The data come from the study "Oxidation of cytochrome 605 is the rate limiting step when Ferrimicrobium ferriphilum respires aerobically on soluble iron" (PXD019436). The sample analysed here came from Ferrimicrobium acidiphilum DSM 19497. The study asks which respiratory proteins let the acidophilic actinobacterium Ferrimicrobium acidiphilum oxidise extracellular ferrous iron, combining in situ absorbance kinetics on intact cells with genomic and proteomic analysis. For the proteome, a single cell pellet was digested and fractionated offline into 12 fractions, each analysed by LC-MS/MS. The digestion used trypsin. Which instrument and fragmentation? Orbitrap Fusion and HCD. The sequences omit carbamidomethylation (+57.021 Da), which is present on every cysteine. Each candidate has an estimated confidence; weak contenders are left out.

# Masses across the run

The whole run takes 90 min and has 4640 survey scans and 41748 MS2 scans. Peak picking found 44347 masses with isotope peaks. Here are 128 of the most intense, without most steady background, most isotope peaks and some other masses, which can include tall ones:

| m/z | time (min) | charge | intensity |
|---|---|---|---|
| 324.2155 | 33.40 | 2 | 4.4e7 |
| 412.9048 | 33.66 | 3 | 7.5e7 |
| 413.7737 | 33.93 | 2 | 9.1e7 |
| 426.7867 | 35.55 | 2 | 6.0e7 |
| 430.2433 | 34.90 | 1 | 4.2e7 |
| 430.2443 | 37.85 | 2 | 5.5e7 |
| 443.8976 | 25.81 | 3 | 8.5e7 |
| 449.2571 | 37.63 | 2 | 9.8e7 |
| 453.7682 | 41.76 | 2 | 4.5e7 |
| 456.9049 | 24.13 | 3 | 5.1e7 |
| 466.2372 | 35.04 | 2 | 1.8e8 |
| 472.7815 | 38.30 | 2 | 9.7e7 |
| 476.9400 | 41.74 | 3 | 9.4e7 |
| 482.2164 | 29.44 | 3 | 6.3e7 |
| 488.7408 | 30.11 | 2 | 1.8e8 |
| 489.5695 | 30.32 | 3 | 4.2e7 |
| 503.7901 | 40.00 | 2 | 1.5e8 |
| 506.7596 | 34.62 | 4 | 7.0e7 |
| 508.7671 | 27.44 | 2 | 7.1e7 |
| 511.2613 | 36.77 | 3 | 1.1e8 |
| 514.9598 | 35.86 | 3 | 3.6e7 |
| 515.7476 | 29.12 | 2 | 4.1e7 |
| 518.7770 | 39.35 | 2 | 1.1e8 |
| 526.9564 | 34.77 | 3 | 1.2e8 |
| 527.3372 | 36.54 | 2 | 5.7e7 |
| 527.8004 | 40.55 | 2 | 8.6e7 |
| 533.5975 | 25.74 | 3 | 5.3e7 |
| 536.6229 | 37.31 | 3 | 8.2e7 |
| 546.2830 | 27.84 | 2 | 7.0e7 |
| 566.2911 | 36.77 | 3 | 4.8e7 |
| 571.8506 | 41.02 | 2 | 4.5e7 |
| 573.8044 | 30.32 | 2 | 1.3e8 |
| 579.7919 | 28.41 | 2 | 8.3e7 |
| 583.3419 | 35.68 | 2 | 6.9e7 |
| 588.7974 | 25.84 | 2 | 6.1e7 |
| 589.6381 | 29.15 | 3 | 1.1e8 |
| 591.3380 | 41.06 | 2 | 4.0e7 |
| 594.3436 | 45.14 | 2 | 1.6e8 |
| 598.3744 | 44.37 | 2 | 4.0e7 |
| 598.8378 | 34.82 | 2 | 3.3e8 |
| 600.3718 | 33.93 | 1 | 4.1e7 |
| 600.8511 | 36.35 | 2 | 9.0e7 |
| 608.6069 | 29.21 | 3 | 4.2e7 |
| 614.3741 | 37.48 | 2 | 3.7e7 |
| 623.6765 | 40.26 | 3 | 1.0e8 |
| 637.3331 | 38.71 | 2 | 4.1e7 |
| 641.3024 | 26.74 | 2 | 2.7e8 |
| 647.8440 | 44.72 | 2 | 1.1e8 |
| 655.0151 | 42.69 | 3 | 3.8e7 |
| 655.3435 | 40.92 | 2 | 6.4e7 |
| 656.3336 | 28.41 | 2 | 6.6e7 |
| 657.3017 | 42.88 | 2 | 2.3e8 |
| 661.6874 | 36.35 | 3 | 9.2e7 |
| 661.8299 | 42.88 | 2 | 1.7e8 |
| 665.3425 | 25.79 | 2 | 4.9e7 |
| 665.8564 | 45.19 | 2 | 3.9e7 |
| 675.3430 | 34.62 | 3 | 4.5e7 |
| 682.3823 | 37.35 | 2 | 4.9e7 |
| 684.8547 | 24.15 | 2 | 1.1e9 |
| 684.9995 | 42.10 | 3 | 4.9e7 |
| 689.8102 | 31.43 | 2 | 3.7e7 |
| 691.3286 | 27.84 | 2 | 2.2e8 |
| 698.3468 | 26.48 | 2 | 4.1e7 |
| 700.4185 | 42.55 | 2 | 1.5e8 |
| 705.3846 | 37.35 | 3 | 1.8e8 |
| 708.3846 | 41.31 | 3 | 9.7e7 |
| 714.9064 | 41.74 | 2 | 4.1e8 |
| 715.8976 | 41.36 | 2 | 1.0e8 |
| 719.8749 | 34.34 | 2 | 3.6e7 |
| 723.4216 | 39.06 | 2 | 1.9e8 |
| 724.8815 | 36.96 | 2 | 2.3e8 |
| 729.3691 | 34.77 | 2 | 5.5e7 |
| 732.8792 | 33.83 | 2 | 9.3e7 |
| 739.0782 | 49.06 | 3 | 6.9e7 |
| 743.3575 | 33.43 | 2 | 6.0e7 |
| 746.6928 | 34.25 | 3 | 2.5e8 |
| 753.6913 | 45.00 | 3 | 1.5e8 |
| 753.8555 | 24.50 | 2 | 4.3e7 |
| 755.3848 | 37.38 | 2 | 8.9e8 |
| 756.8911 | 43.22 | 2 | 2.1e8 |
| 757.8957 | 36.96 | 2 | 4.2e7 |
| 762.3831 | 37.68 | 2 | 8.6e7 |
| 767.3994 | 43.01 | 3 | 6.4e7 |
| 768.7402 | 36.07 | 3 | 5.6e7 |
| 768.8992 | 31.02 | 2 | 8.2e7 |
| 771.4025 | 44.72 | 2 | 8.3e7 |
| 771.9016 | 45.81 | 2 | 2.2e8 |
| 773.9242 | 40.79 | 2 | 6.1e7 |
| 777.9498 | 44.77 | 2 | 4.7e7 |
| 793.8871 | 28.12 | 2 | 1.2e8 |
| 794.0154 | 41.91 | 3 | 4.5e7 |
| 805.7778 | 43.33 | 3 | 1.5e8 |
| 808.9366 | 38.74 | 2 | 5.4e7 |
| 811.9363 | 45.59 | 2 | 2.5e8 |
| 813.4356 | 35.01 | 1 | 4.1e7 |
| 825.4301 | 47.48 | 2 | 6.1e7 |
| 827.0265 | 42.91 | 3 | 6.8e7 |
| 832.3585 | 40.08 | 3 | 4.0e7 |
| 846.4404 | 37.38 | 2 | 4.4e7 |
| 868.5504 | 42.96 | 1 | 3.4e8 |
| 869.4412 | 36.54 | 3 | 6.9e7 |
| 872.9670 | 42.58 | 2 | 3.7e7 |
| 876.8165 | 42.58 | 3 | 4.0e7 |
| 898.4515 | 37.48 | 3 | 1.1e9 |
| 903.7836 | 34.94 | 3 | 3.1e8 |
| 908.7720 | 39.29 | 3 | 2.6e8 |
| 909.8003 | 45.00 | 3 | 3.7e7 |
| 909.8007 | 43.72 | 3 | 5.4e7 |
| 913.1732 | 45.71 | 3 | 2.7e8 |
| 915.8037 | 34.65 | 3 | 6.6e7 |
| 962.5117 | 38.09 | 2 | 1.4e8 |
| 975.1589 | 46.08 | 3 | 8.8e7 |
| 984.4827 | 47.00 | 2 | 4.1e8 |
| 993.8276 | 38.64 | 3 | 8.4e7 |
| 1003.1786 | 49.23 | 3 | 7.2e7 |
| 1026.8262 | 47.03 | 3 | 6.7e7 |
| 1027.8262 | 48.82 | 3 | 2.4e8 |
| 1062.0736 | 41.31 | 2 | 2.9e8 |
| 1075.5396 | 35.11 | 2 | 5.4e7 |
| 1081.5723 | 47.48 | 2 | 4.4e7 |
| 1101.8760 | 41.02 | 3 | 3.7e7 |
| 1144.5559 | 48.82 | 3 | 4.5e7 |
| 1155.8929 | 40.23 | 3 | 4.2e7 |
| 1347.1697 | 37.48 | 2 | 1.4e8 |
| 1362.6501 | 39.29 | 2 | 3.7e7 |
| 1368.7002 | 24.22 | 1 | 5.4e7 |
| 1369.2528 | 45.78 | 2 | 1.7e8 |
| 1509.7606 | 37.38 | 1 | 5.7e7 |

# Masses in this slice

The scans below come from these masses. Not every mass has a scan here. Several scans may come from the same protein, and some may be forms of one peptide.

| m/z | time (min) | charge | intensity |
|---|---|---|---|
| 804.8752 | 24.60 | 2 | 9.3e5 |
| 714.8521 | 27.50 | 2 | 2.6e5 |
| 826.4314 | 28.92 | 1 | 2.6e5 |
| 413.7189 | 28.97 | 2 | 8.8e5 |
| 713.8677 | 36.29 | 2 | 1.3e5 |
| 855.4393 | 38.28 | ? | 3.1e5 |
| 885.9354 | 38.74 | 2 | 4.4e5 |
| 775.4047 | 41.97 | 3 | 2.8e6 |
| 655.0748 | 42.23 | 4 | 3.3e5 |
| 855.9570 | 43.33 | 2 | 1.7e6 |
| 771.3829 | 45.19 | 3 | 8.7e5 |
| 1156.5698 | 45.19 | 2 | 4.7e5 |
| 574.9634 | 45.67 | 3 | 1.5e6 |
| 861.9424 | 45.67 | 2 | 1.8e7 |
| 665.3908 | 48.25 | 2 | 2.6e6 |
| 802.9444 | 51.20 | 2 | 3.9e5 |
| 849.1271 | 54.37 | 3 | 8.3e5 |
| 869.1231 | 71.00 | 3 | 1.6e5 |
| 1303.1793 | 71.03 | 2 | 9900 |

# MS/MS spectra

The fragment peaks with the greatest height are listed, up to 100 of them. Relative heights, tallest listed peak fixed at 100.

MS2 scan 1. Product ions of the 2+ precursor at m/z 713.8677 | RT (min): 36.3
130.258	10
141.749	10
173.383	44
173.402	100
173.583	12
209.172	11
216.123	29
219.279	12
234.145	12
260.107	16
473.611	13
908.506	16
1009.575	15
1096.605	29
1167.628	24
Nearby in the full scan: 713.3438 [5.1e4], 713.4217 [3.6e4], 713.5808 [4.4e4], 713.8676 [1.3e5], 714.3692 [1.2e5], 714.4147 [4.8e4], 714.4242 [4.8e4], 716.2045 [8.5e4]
What each peak is: y2 234.145, b2 260.107, y8 908.506, y9 1009.575, y10 1096.605, y11 1167.628
Candidate: VCASTSLTM[Oxidation]LISK - 0.90

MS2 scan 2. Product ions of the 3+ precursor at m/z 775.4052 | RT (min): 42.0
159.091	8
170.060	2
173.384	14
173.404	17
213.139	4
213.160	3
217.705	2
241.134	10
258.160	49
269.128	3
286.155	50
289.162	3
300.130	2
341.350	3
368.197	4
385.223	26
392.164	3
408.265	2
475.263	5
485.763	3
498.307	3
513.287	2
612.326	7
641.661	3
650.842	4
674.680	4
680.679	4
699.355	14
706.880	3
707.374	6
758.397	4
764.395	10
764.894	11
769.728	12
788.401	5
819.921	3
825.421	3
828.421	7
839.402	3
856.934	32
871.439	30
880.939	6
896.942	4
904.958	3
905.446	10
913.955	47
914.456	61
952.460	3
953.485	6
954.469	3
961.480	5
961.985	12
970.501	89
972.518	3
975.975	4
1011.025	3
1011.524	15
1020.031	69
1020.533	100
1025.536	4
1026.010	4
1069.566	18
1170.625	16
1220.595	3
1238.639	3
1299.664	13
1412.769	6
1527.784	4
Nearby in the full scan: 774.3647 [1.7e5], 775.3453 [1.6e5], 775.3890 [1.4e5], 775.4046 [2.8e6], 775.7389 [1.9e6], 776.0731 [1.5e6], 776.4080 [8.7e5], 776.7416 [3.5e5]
What each peak is: W immonium 159.091, int(VL) 213.160, a2 258.160, b2 286.155, y2 289.162, int(NGQ) 300.130, b3 385.223, y4 475.263, y9^2+ 485.763, b4 498.307, y5 612.326, y6 699.355, y13^2+ 706.880, y14^2+ 764.395, y14^2+ isotope 764.894, p-NH3^3+ 769.728, y15^2+ 828.421, y16^2+ 856.934, y8 871.439, y17-H2O^2+ 904.958, y17-NH3^2+ 905.446, y17^2+ 913.955, y17^2+ isotope 914.456, y9-NH3 953.485, y18-NH3^2+ 961.985, y9 970.501, y19-H2O^2+ 1011.025, y19-NH3^2+ 1011.524, y19^2+ 1020.031, y19^2+ isotope 1020.533, b9 1025.536, y10 1069.566, y11 1170.625, y12 1299.664, y14 1527.784
Candidate: WVVLNGQDLETVVTASHSVNR - 0.99

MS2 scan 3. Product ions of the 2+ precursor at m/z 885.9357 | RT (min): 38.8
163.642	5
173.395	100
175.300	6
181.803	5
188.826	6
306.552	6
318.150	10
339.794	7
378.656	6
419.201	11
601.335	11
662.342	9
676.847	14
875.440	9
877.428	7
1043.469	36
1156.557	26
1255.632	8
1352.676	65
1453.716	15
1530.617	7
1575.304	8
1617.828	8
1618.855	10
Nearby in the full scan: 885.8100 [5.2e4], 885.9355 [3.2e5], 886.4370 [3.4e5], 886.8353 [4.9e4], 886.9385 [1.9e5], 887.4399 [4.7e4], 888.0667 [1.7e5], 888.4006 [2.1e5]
What each peak is: b3 318.150, b4 419.201, y6 662.342, y11^2+ 676.847, p-NH3^2+ 877.428, y8 1043.469, y9 1156.557, y10 1255.632, y11 1352.676, y12 1453.716
Candidate: LGM[Oxidation]TPVIYW[Dioxidation]GSEELK - 0.40

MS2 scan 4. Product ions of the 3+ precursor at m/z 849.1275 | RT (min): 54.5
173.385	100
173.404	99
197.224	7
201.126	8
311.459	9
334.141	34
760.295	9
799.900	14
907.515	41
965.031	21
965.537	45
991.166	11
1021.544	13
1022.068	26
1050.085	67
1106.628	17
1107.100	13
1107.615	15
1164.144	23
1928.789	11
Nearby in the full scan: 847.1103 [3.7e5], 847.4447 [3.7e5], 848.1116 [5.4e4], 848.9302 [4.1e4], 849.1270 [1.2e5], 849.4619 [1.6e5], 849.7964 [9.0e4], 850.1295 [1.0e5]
What each peak is: b3 334.141, y16^2+ 907.515, y17^2+ 965.031, y17^2+ isotope 965.537, y19^2+ 1050.085, y20^2+ 1106.628, y21^2+ 1164.144
Candidate: AFDLGIDPALIASRDEIVDFVIR - 0.60

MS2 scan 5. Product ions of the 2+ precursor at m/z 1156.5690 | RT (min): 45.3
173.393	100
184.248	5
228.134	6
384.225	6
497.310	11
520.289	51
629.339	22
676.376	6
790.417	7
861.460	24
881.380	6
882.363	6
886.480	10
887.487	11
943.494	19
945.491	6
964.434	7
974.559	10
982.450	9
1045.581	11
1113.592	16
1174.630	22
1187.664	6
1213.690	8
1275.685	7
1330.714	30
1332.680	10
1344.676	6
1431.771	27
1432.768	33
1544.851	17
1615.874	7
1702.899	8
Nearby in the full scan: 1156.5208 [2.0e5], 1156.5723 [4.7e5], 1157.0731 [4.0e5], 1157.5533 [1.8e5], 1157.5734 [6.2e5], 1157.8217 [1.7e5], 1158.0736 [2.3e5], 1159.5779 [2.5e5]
What each peak is: y4 520.289, y6 676.376, y7 790.417, y8 861.460, b9 881.380, b10-H2O 964.434, y9 974.559, y10 1045.581, y11 1174.630, y13 1330.714, y14 1431.771, y14 isotope 1432.768, y15 1544.851, y16 1615.874, y17 1702.899
Candidate: AFSSGCSALTGVEAIANGVPTFR - 0.99

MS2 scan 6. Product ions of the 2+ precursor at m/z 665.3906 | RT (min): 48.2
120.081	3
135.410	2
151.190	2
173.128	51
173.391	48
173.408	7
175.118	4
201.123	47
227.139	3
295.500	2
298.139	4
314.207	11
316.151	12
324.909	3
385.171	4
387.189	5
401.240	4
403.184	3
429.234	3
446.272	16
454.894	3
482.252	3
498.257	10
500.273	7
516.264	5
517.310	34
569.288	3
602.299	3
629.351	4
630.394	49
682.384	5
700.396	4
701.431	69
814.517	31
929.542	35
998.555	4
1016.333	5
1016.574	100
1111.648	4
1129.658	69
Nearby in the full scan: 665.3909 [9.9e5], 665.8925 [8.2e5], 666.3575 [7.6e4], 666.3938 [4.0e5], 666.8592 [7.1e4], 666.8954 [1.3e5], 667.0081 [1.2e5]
What each peak is: a2 173.128, y1 175.118, b2 201.123, int(LSD-H2O) 298.139, b3 314.207, int(LSD) 316.151, int(SDLA) 387.189, b4 401.240, int(ILSD) 429.234, y4 446.272, b5-H2O 498.257, y10-NH3^2+ 500.273, b5 516.264, y5 517.310, b6 629.351, y6 630.394, b7-H2O 682.384, y7 701.431, y8 814.517, y9 929.542, y10-H2O 998.555, y10 1016.574, y11-H2O 1111.648, y11 1129.658
Candidate: SILSDLAIASIAR - 0.99

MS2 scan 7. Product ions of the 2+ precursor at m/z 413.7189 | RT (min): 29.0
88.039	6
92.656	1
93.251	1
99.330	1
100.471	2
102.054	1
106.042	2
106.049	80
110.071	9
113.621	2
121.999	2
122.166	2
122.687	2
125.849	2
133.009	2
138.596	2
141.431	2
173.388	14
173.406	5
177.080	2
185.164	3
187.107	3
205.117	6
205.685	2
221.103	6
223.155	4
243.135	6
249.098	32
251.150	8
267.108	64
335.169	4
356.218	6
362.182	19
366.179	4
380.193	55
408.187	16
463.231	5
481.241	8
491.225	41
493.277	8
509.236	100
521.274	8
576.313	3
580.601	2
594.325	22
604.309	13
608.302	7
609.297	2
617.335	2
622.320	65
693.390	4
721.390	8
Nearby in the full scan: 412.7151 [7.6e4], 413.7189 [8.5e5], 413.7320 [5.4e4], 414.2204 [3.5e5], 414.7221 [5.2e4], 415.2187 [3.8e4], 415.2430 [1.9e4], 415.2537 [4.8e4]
What each peak is: y1-H2O 88.039, a1 102.054, y1 106.049, H immonium 110.071, y2-H2O 187.107, y2 205.117, int(HI-CO) 223.155, int(IQ[Deamidated]) 243.135, b2-H2O 249.098, int(HI) 251.150, b2 267.108, int(IQ[Deamidated]L) 356.218, b3-H2O 362.182, b3 380.193, a4 481.241, b4-H2O 491.225, int(HIQ[Deamidated]L) 493.277, b4 509.236, a5 594.325, b5-H2O 604.309, b5 622.320, a6 693.390, b6 721.390
Candidate: EHIQ[Deamidated]LVS - 0.99

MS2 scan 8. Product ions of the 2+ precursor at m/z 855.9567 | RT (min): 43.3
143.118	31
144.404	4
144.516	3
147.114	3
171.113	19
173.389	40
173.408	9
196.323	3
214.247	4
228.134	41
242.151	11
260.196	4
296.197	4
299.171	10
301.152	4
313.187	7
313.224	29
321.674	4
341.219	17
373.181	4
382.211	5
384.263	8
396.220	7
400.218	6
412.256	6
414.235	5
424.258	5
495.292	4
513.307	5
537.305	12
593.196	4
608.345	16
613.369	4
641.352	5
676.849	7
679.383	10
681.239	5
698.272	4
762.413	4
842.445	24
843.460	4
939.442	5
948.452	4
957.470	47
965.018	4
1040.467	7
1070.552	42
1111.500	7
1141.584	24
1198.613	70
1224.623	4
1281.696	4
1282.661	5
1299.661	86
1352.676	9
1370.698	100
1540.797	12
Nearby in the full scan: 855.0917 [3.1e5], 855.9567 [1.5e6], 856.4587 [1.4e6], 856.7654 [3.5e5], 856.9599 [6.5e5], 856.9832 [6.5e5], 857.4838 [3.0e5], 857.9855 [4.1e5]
What each peak is: a2 143.118, y1 147.114, b2 171.113, b3 228.134, int(GIA) 242.151, y2 260.196, int(ATGA) 301.152, a4 313.224, b4 341.219, a5 384.263, b5 412.256, b6-H2O 495.292, b6 513.307, y4 537.305, y5 608.345, a8 613.369, b8 641.352, y13-H2O^2+ 676.849, y6 679.383, y7 842.445, y8 957.470, y9 1070.552, y10 1141.584, y11 1198.613, y12 1299.661, y13-H2O 1352.676, y13 1370.698, y15 1540.797
Candidate: AVGIATGAIDYAANYIK - 0.99

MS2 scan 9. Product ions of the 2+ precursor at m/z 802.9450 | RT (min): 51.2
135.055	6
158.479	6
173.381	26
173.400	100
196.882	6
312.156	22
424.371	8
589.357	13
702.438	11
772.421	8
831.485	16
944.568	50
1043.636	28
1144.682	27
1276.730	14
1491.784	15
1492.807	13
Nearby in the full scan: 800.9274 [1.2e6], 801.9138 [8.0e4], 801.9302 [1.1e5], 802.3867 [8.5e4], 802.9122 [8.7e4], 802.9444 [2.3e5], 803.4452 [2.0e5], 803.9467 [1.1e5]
What each peak is: b3-H2O 312.156, y5 589.357, y6 702.438, y7 831.485, y8 944.568, y9 1043.636, y10 1144.682, y13 1491.784
Candidate: ISEMTVIELSELLK - 0.99

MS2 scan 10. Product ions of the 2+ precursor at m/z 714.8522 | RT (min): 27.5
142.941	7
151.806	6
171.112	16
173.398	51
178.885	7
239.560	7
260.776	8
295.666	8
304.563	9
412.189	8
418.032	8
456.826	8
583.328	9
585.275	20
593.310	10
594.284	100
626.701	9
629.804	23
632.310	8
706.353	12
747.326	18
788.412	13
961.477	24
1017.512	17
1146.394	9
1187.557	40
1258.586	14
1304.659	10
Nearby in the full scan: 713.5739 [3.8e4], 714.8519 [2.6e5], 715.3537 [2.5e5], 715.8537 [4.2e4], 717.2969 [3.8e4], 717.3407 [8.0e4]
What each peak is: b2 171.112, y10-H2O^2+ 585.275, y10^2+ 594.284, y11^2+ 629.804, y5 632.310, y6 747.326, y8 961.477, y10 1187.557, y11 1258.586
Candidate: VAAPETLDDDQVR - 0.90

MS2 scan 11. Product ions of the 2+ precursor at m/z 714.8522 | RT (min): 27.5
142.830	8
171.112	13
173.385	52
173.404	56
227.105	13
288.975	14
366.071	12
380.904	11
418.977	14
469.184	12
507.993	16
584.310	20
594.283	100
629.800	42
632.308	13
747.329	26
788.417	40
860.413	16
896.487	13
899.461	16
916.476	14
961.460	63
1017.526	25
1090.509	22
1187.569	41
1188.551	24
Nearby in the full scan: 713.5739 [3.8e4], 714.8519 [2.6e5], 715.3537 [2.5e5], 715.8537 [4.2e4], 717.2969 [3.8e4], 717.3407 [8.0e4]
The same precursor as scan 10 and at about the same time. Recurring here: that scan's b2, y5, y6, y8, y10, y10^2+ and y11^2+.
What each peak is: b2 171.112, int(PE) 227.105, y10^2+ 594.283, y11^2+ 629.800, y5 632.308, y6 747.329, y7 860.413, y8 961.460, y9 1090.509, y10 1187.569
Candidate: VAAPETLDDDQVR - 0.99

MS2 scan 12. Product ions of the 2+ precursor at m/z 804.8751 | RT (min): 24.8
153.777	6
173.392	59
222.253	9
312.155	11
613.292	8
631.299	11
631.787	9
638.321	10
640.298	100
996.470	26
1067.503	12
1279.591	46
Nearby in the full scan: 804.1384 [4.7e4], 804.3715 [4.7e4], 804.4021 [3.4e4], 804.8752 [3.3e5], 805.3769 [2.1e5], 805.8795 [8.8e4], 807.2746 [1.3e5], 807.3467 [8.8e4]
What each peak is: b3-H2O 312.155, y13-H2O^2+ 631.299, y13-NH3^2+ 631.787, y6 638.321, y13^2+ 640.298, y10 996.470, y11 1067.503, y13 1279.591
Candidate: LSEPDAGSDVAAM[Oxidation]TTK - 0.90

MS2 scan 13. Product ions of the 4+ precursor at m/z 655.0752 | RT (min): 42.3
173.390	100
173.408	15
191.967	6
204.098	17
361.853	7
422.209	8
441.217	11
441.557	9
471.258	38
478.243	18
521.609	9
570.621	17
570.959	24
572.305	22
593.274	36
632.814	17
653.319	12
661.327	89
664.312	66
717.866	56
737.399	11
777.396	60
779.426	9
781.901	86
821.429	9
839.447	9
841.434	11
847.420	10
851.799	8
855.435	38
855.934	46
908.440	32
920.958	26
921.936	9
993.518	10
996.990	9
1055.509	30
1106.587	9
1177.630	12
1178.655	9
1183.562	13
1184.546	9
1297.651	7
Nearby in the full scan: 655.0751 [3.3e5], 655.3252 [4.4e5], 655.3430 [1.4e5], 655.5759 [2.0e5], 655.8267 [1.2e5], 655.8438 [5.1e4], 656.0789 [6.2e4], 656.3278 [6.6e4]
What each peak is: b11^3+ 422.209, b12^3+ 441.217, y4 478.243, b14^3+ 521.609, b15^3+ 570.621, b15^3+ isotope 570.959, y5 593.274, b11^2+ 632.814, b12^2+ 661.327, y6 664.312, b13^2+ 717.866, y7 777.396, b14^2+ 781.901, b15^2+ 855.435, b15^2+ isotope 855.934, y8 908.440, b16^2+ 920.958, y9 1055.509, y10 1183.562
Candidate: HQFGRPIADNQGIQFMLADMATR - 0.90

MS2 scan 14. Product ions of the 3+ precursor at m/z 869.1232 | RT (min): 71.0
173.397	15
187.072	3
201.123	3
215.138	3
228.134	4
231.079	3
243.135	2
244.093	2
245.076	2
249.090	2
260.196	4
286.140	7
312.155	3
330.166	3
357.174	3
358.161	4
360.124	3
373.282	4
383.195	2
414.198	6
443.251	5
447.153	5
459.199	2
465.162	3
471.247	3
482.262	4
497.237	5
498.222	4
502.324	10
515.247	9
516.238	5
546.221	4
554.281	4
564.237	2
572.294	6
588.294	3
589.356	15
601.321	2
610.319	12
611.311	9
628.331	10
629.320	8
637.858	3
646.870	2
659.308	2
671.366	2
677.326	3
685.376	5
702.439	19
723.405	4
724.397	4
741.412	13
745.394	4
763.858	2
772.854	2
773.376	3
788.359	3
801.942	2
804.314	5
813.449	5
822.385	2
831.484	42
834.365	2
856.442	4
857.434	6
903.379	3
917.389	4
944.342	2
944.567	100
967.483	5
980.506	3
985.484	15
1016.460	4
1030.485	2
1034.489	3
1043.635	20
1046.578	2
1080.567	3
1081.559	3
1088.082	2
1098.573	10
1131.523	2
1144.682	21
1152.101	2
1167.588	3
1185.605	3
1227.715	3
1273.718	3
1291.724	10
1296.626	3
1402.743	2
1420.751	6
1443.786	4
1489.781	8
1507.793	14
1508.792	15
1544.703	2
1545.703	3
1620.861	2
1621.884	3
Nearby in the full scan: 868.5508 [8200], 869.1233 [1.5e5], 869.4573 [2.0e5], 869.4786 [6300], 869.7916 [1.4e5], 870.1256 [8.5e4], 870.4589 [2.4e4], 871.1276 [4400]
Relative to scan 9, the neutral mass is about 1000.47 Da heavier. Shared peaks include scan 9's y5, y6, y7, y8, y9 and y10.
What each peak is: b2 187.072, int(IS) 201.123, int(TL) 215.138, int(VQ) 228.134, int(M[Oxidation]T-H2O) 231.079, int(Q[Deamidated]I) 243.135, int(DQ[Deamidated]) 245.076, int(M[Oxidation]T) 249.090, y2 260.196, b3 286.140, int(Q[Deamidated]IS-H2O) 312.155, int(Q[Deamidated]IS) 330.166, int(LDQ[Deamidated]) 358.161, y3 373.282, b4 414.198, int(TLLD) 443.251, int(SEM[Oxidation]T) 465.162, int(LLDQ[Deamidated]) 471.247, b5-H2O 497.237, b5-NH3 498.222, y4 502.324, b5 515.247, y5 589.356, b6-H2O 610.319, b6 628.331, y6 702.439, b7-H2O 723.405, b7 741.412, y13-H2O^2+ 745.394, y14-H2O^2+ 801.942, y7 831.484, b8 856.442, y8 944.567, y17-H2O^2+ 980.506, b9 985.484, y9 1043.635, b10-H2O 1080.567, y19-NH3^2+ 1088.082, b10 1098.573, y10 1144.682, y20-NH3^2+ 1152.101, b11-H2O 1167.588, b11 1185.605, y11-CH4SO 1227.715, y11-H2O 1273.718, y11 1291.724, b12-H2O 1296.626, y12-H2O 1402.743, y12 1420.751, y13-CH4SO 1443.786, y13-H2O 1489.781, y13 1507.793, y13 isotope 1508.792, b14-H2O 1544.703, b14-NH3 1545.703
Candidate: ADVQTLLDQ[Deamidated]ISEM[Oxidation]TVIELSELLK - 0.98

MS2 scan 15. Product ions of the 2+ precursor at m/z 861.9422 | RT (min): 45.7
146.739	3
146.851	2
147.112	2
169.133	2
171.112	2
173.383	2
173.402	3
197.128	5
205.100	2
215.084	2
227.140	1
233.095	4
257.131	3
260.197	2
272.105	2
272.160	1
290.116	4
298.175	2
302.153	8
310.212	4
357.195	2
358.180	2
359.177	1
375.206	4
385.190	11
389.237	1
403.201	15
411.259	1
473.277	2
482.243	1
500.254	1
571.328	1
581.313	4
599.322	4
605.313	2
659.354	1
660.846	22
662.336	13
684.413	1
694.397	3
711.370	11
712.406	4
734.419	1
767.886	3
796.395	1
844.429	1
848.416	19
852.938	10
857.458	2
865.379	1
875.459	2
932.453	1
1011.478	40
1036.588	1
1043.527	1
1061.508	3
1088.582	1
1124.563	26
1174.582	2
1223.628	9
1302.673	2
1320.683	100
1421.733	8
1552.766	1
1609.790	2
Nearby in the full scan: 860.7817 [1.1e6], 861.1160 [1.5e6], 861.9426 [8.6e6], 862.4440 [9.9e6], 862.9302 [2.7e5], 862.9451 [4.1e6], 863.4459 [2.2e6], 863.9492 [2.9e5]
What each peak is: y1 147.112, int(PV-CO) 169.133, b2 171.112, int(PV) 197.128, int(MT-CO) 205.100, int(MT-H2O) 215.084, int(MT) 233.095, y2 260.197, int(GMT-H2O) 272.105, int(GMT) 290.116, int(TPV) 298.175, b3 302.153, int(PVI) 310.212, a4 375.206, b4-H2O 385.190, y3 389.237, b4 403.201, int(TPVI) 411.259, int(PVIY) 473.277, b5-H2O 482.243, b5 500.254, a6 571.328, b6-H2O 581.313, b6 599.322, y5 605.313, int(PVIYW) 659.354, y11^2+ 660.846, y6 662.336, a7 684.413, b7-H2O 694.397, y12^2+ 711.370, b7 712.406, y13-H2O^2+ 767.886, y14-H2O^2+ 796.395, y7 848.416, p-H2O^2+ 852.938, b8-H2O 857.458, y8 1011.478, y9 1124.563, y10 1223.628, y11-H2O 1302.673, y11 1320.683, y12 1421.733, y13 1552.766, y14 1609.790
Candidate: LGMTPVIYWGSEELK - 0.99

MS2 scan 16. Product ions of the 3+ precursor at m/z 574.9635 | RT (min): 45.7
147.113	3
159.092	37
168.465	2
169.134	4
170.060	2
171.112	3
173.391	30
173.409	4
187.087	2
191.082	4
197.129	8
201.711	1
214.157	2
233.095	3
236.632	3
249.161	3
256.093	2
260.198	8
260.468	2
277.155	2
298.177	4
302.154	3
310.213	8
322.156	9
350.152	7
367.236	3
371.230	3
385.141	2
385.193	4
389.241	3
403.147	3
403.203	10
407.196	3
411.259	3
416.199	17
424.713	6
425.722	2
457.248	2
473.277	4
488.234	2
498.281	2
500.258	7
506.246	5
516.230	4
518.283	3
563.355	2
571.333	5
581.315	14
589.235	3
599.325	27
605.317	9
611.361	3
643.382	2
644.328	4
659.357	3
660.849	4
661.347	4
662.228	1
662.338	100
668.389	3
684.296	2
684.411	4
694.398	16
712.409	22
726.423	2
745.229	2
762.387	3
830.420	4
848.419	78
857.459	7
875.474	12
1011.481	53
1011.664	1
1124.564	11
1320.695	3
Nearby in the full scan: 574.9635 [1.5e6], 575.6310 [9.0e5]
Same neutral mass as scan 15, in a different charge state and at about the same time. Shared peaks include scan 15's y3, y5, y6, y7, y8, y9, y11 and y11^2+.
What each peak is: y1 147.113, W immonium 159.092, int(PV-CO) 169.134, b2 171.112, int(PV) 197.129, int(MT) 233.095, int(IY-CO) 249.161, y2 260.198, int(IY) 277.155, int(TPV) 298.177, b3 302.154, int(PVI) 310.213, int(YW-CO) 322.156, int(YW) 350.152, y3-H2O 371.230, b4-H2O 385.193, y3 389.241, int(GSEE) 403.147, b4 403.203, int(TPVI) 411.259, y7-NH3^2+ 416.199, y7^2+ 424.713, int(PVIY) 473.277, b5 500.258, y8^2+ 506.246, y4 518.283, a6 571.333, b6-H2O 581.315, b6 599.325, y5 605.317, y6-H2O 644.328, int(PVIYW) 659.357, y11^2+ 660.849, y11^2+ isotope 661.347, y6 662.338, a7 684.411, b7-H2O 694.398, b7 712.409, y7 848.419, b8-H2O 857.459, b8 875.474, y8 1011.481, y9 1124.564, y11 1320.695
Candidate: LGMTPVIYWGSEELK - 0.99

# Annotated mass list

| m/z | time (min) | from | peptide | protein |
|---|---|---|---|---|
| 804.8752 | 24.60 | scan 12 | LSEPDAGSDVAAM[Oxidation]TTK | acdA3 |
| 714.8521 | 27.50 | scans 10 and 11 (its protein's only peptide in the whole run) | VAAPETLDDDQVR | YgjP-like metallopeptidase domain-containing protein (A0A0D8FV18) (rests on one peptide) |
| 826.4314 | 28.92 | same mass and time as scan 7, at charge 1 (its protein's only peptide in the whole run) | EHIQ[Deamidated]LVS | Small metal-binding protein (A0A0D8FU51) (rests on one peptide) |
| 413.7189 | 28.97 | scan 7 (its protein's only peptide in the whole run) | EHIQ[Deamidated]LVS | Small metal-binding protein (A0A0D8FU51) (rests on one peptide) |
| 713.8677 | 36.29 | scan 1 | VCASTSLTM[Oxidation]LISK | acdA3 |
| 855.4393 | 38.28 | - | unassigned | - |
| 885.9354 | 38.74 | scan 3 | LGM[Oxidation]TPVIYW[Dioxidation]GSEELK (only a guess) | acdA3, if the peptide is right |
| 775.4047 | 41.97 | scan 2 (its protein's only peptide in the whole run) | WVVLNGQDLETVVTASHSVNR | Uncharacterized protein (A0A0D8FSU3) (rests on one peptide) |
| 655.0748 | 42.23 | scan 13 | HQFGRPIADNQGIQFMLADMATR | acdA3 |
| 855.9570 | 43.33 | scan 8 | AVGIATGAIDYAANYIK | acdA3 |
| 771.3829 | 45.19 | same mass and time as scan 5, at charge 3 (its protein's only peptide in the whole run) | AFSSGCSALTGVEAIANGVPTFR | Low-affinity putrescine importer PlaP (A0A0D8FUI2) (rests on one peptide) |
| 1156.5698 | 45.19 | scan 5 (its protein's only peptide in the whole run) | AFSSGCSALTGVEAIANGVPTFR | Low-affinity putrescine importer PlaP (A0A0D8FUI2) (rests on one peptide) |
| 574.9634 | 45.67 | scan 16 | LGMTPVIYWGSEELK | acdA3 |
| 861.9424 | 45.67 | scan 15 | LGMTPVIYWGSEELK | acdA3 |
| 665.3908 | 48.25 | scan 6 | SILSDLAIASIAR | rnd |
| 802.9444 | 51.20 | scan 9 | ISEMTVIELSELLK | rplL |
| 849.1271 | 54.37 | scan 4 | AFDLGIDPALIASRDEIVDFVIR (uncertain) | rnd, if the peptide is right |
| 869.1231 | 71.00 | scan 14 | ADVQTLLDQ[Deamidated]ISEM[Oxidation]TVIELSELLK | rplL |
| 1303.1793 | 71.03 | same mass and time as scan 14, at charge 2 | ADVQTLLDQ[Deamidated]ISEM[Oxidation]TVIELSELLK | rplL |

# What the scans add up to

- Scans 1, 8, 12, 13, 15 and 16: 5 peptides of Acyl-CoA dehydrogenase (acdA3, A0A0D8FWK1). These scans cover residues 100-127, 145-160, 269-285 and 288-310 of its 402 residues. Scan 3 may belong here too.
- Scans 9 and 14: 2 peptides of Large ribosomal subunit protein bL12 (rplL, A0A0D8FXJ3). These scans cover residues 2-24 of its 130 residues.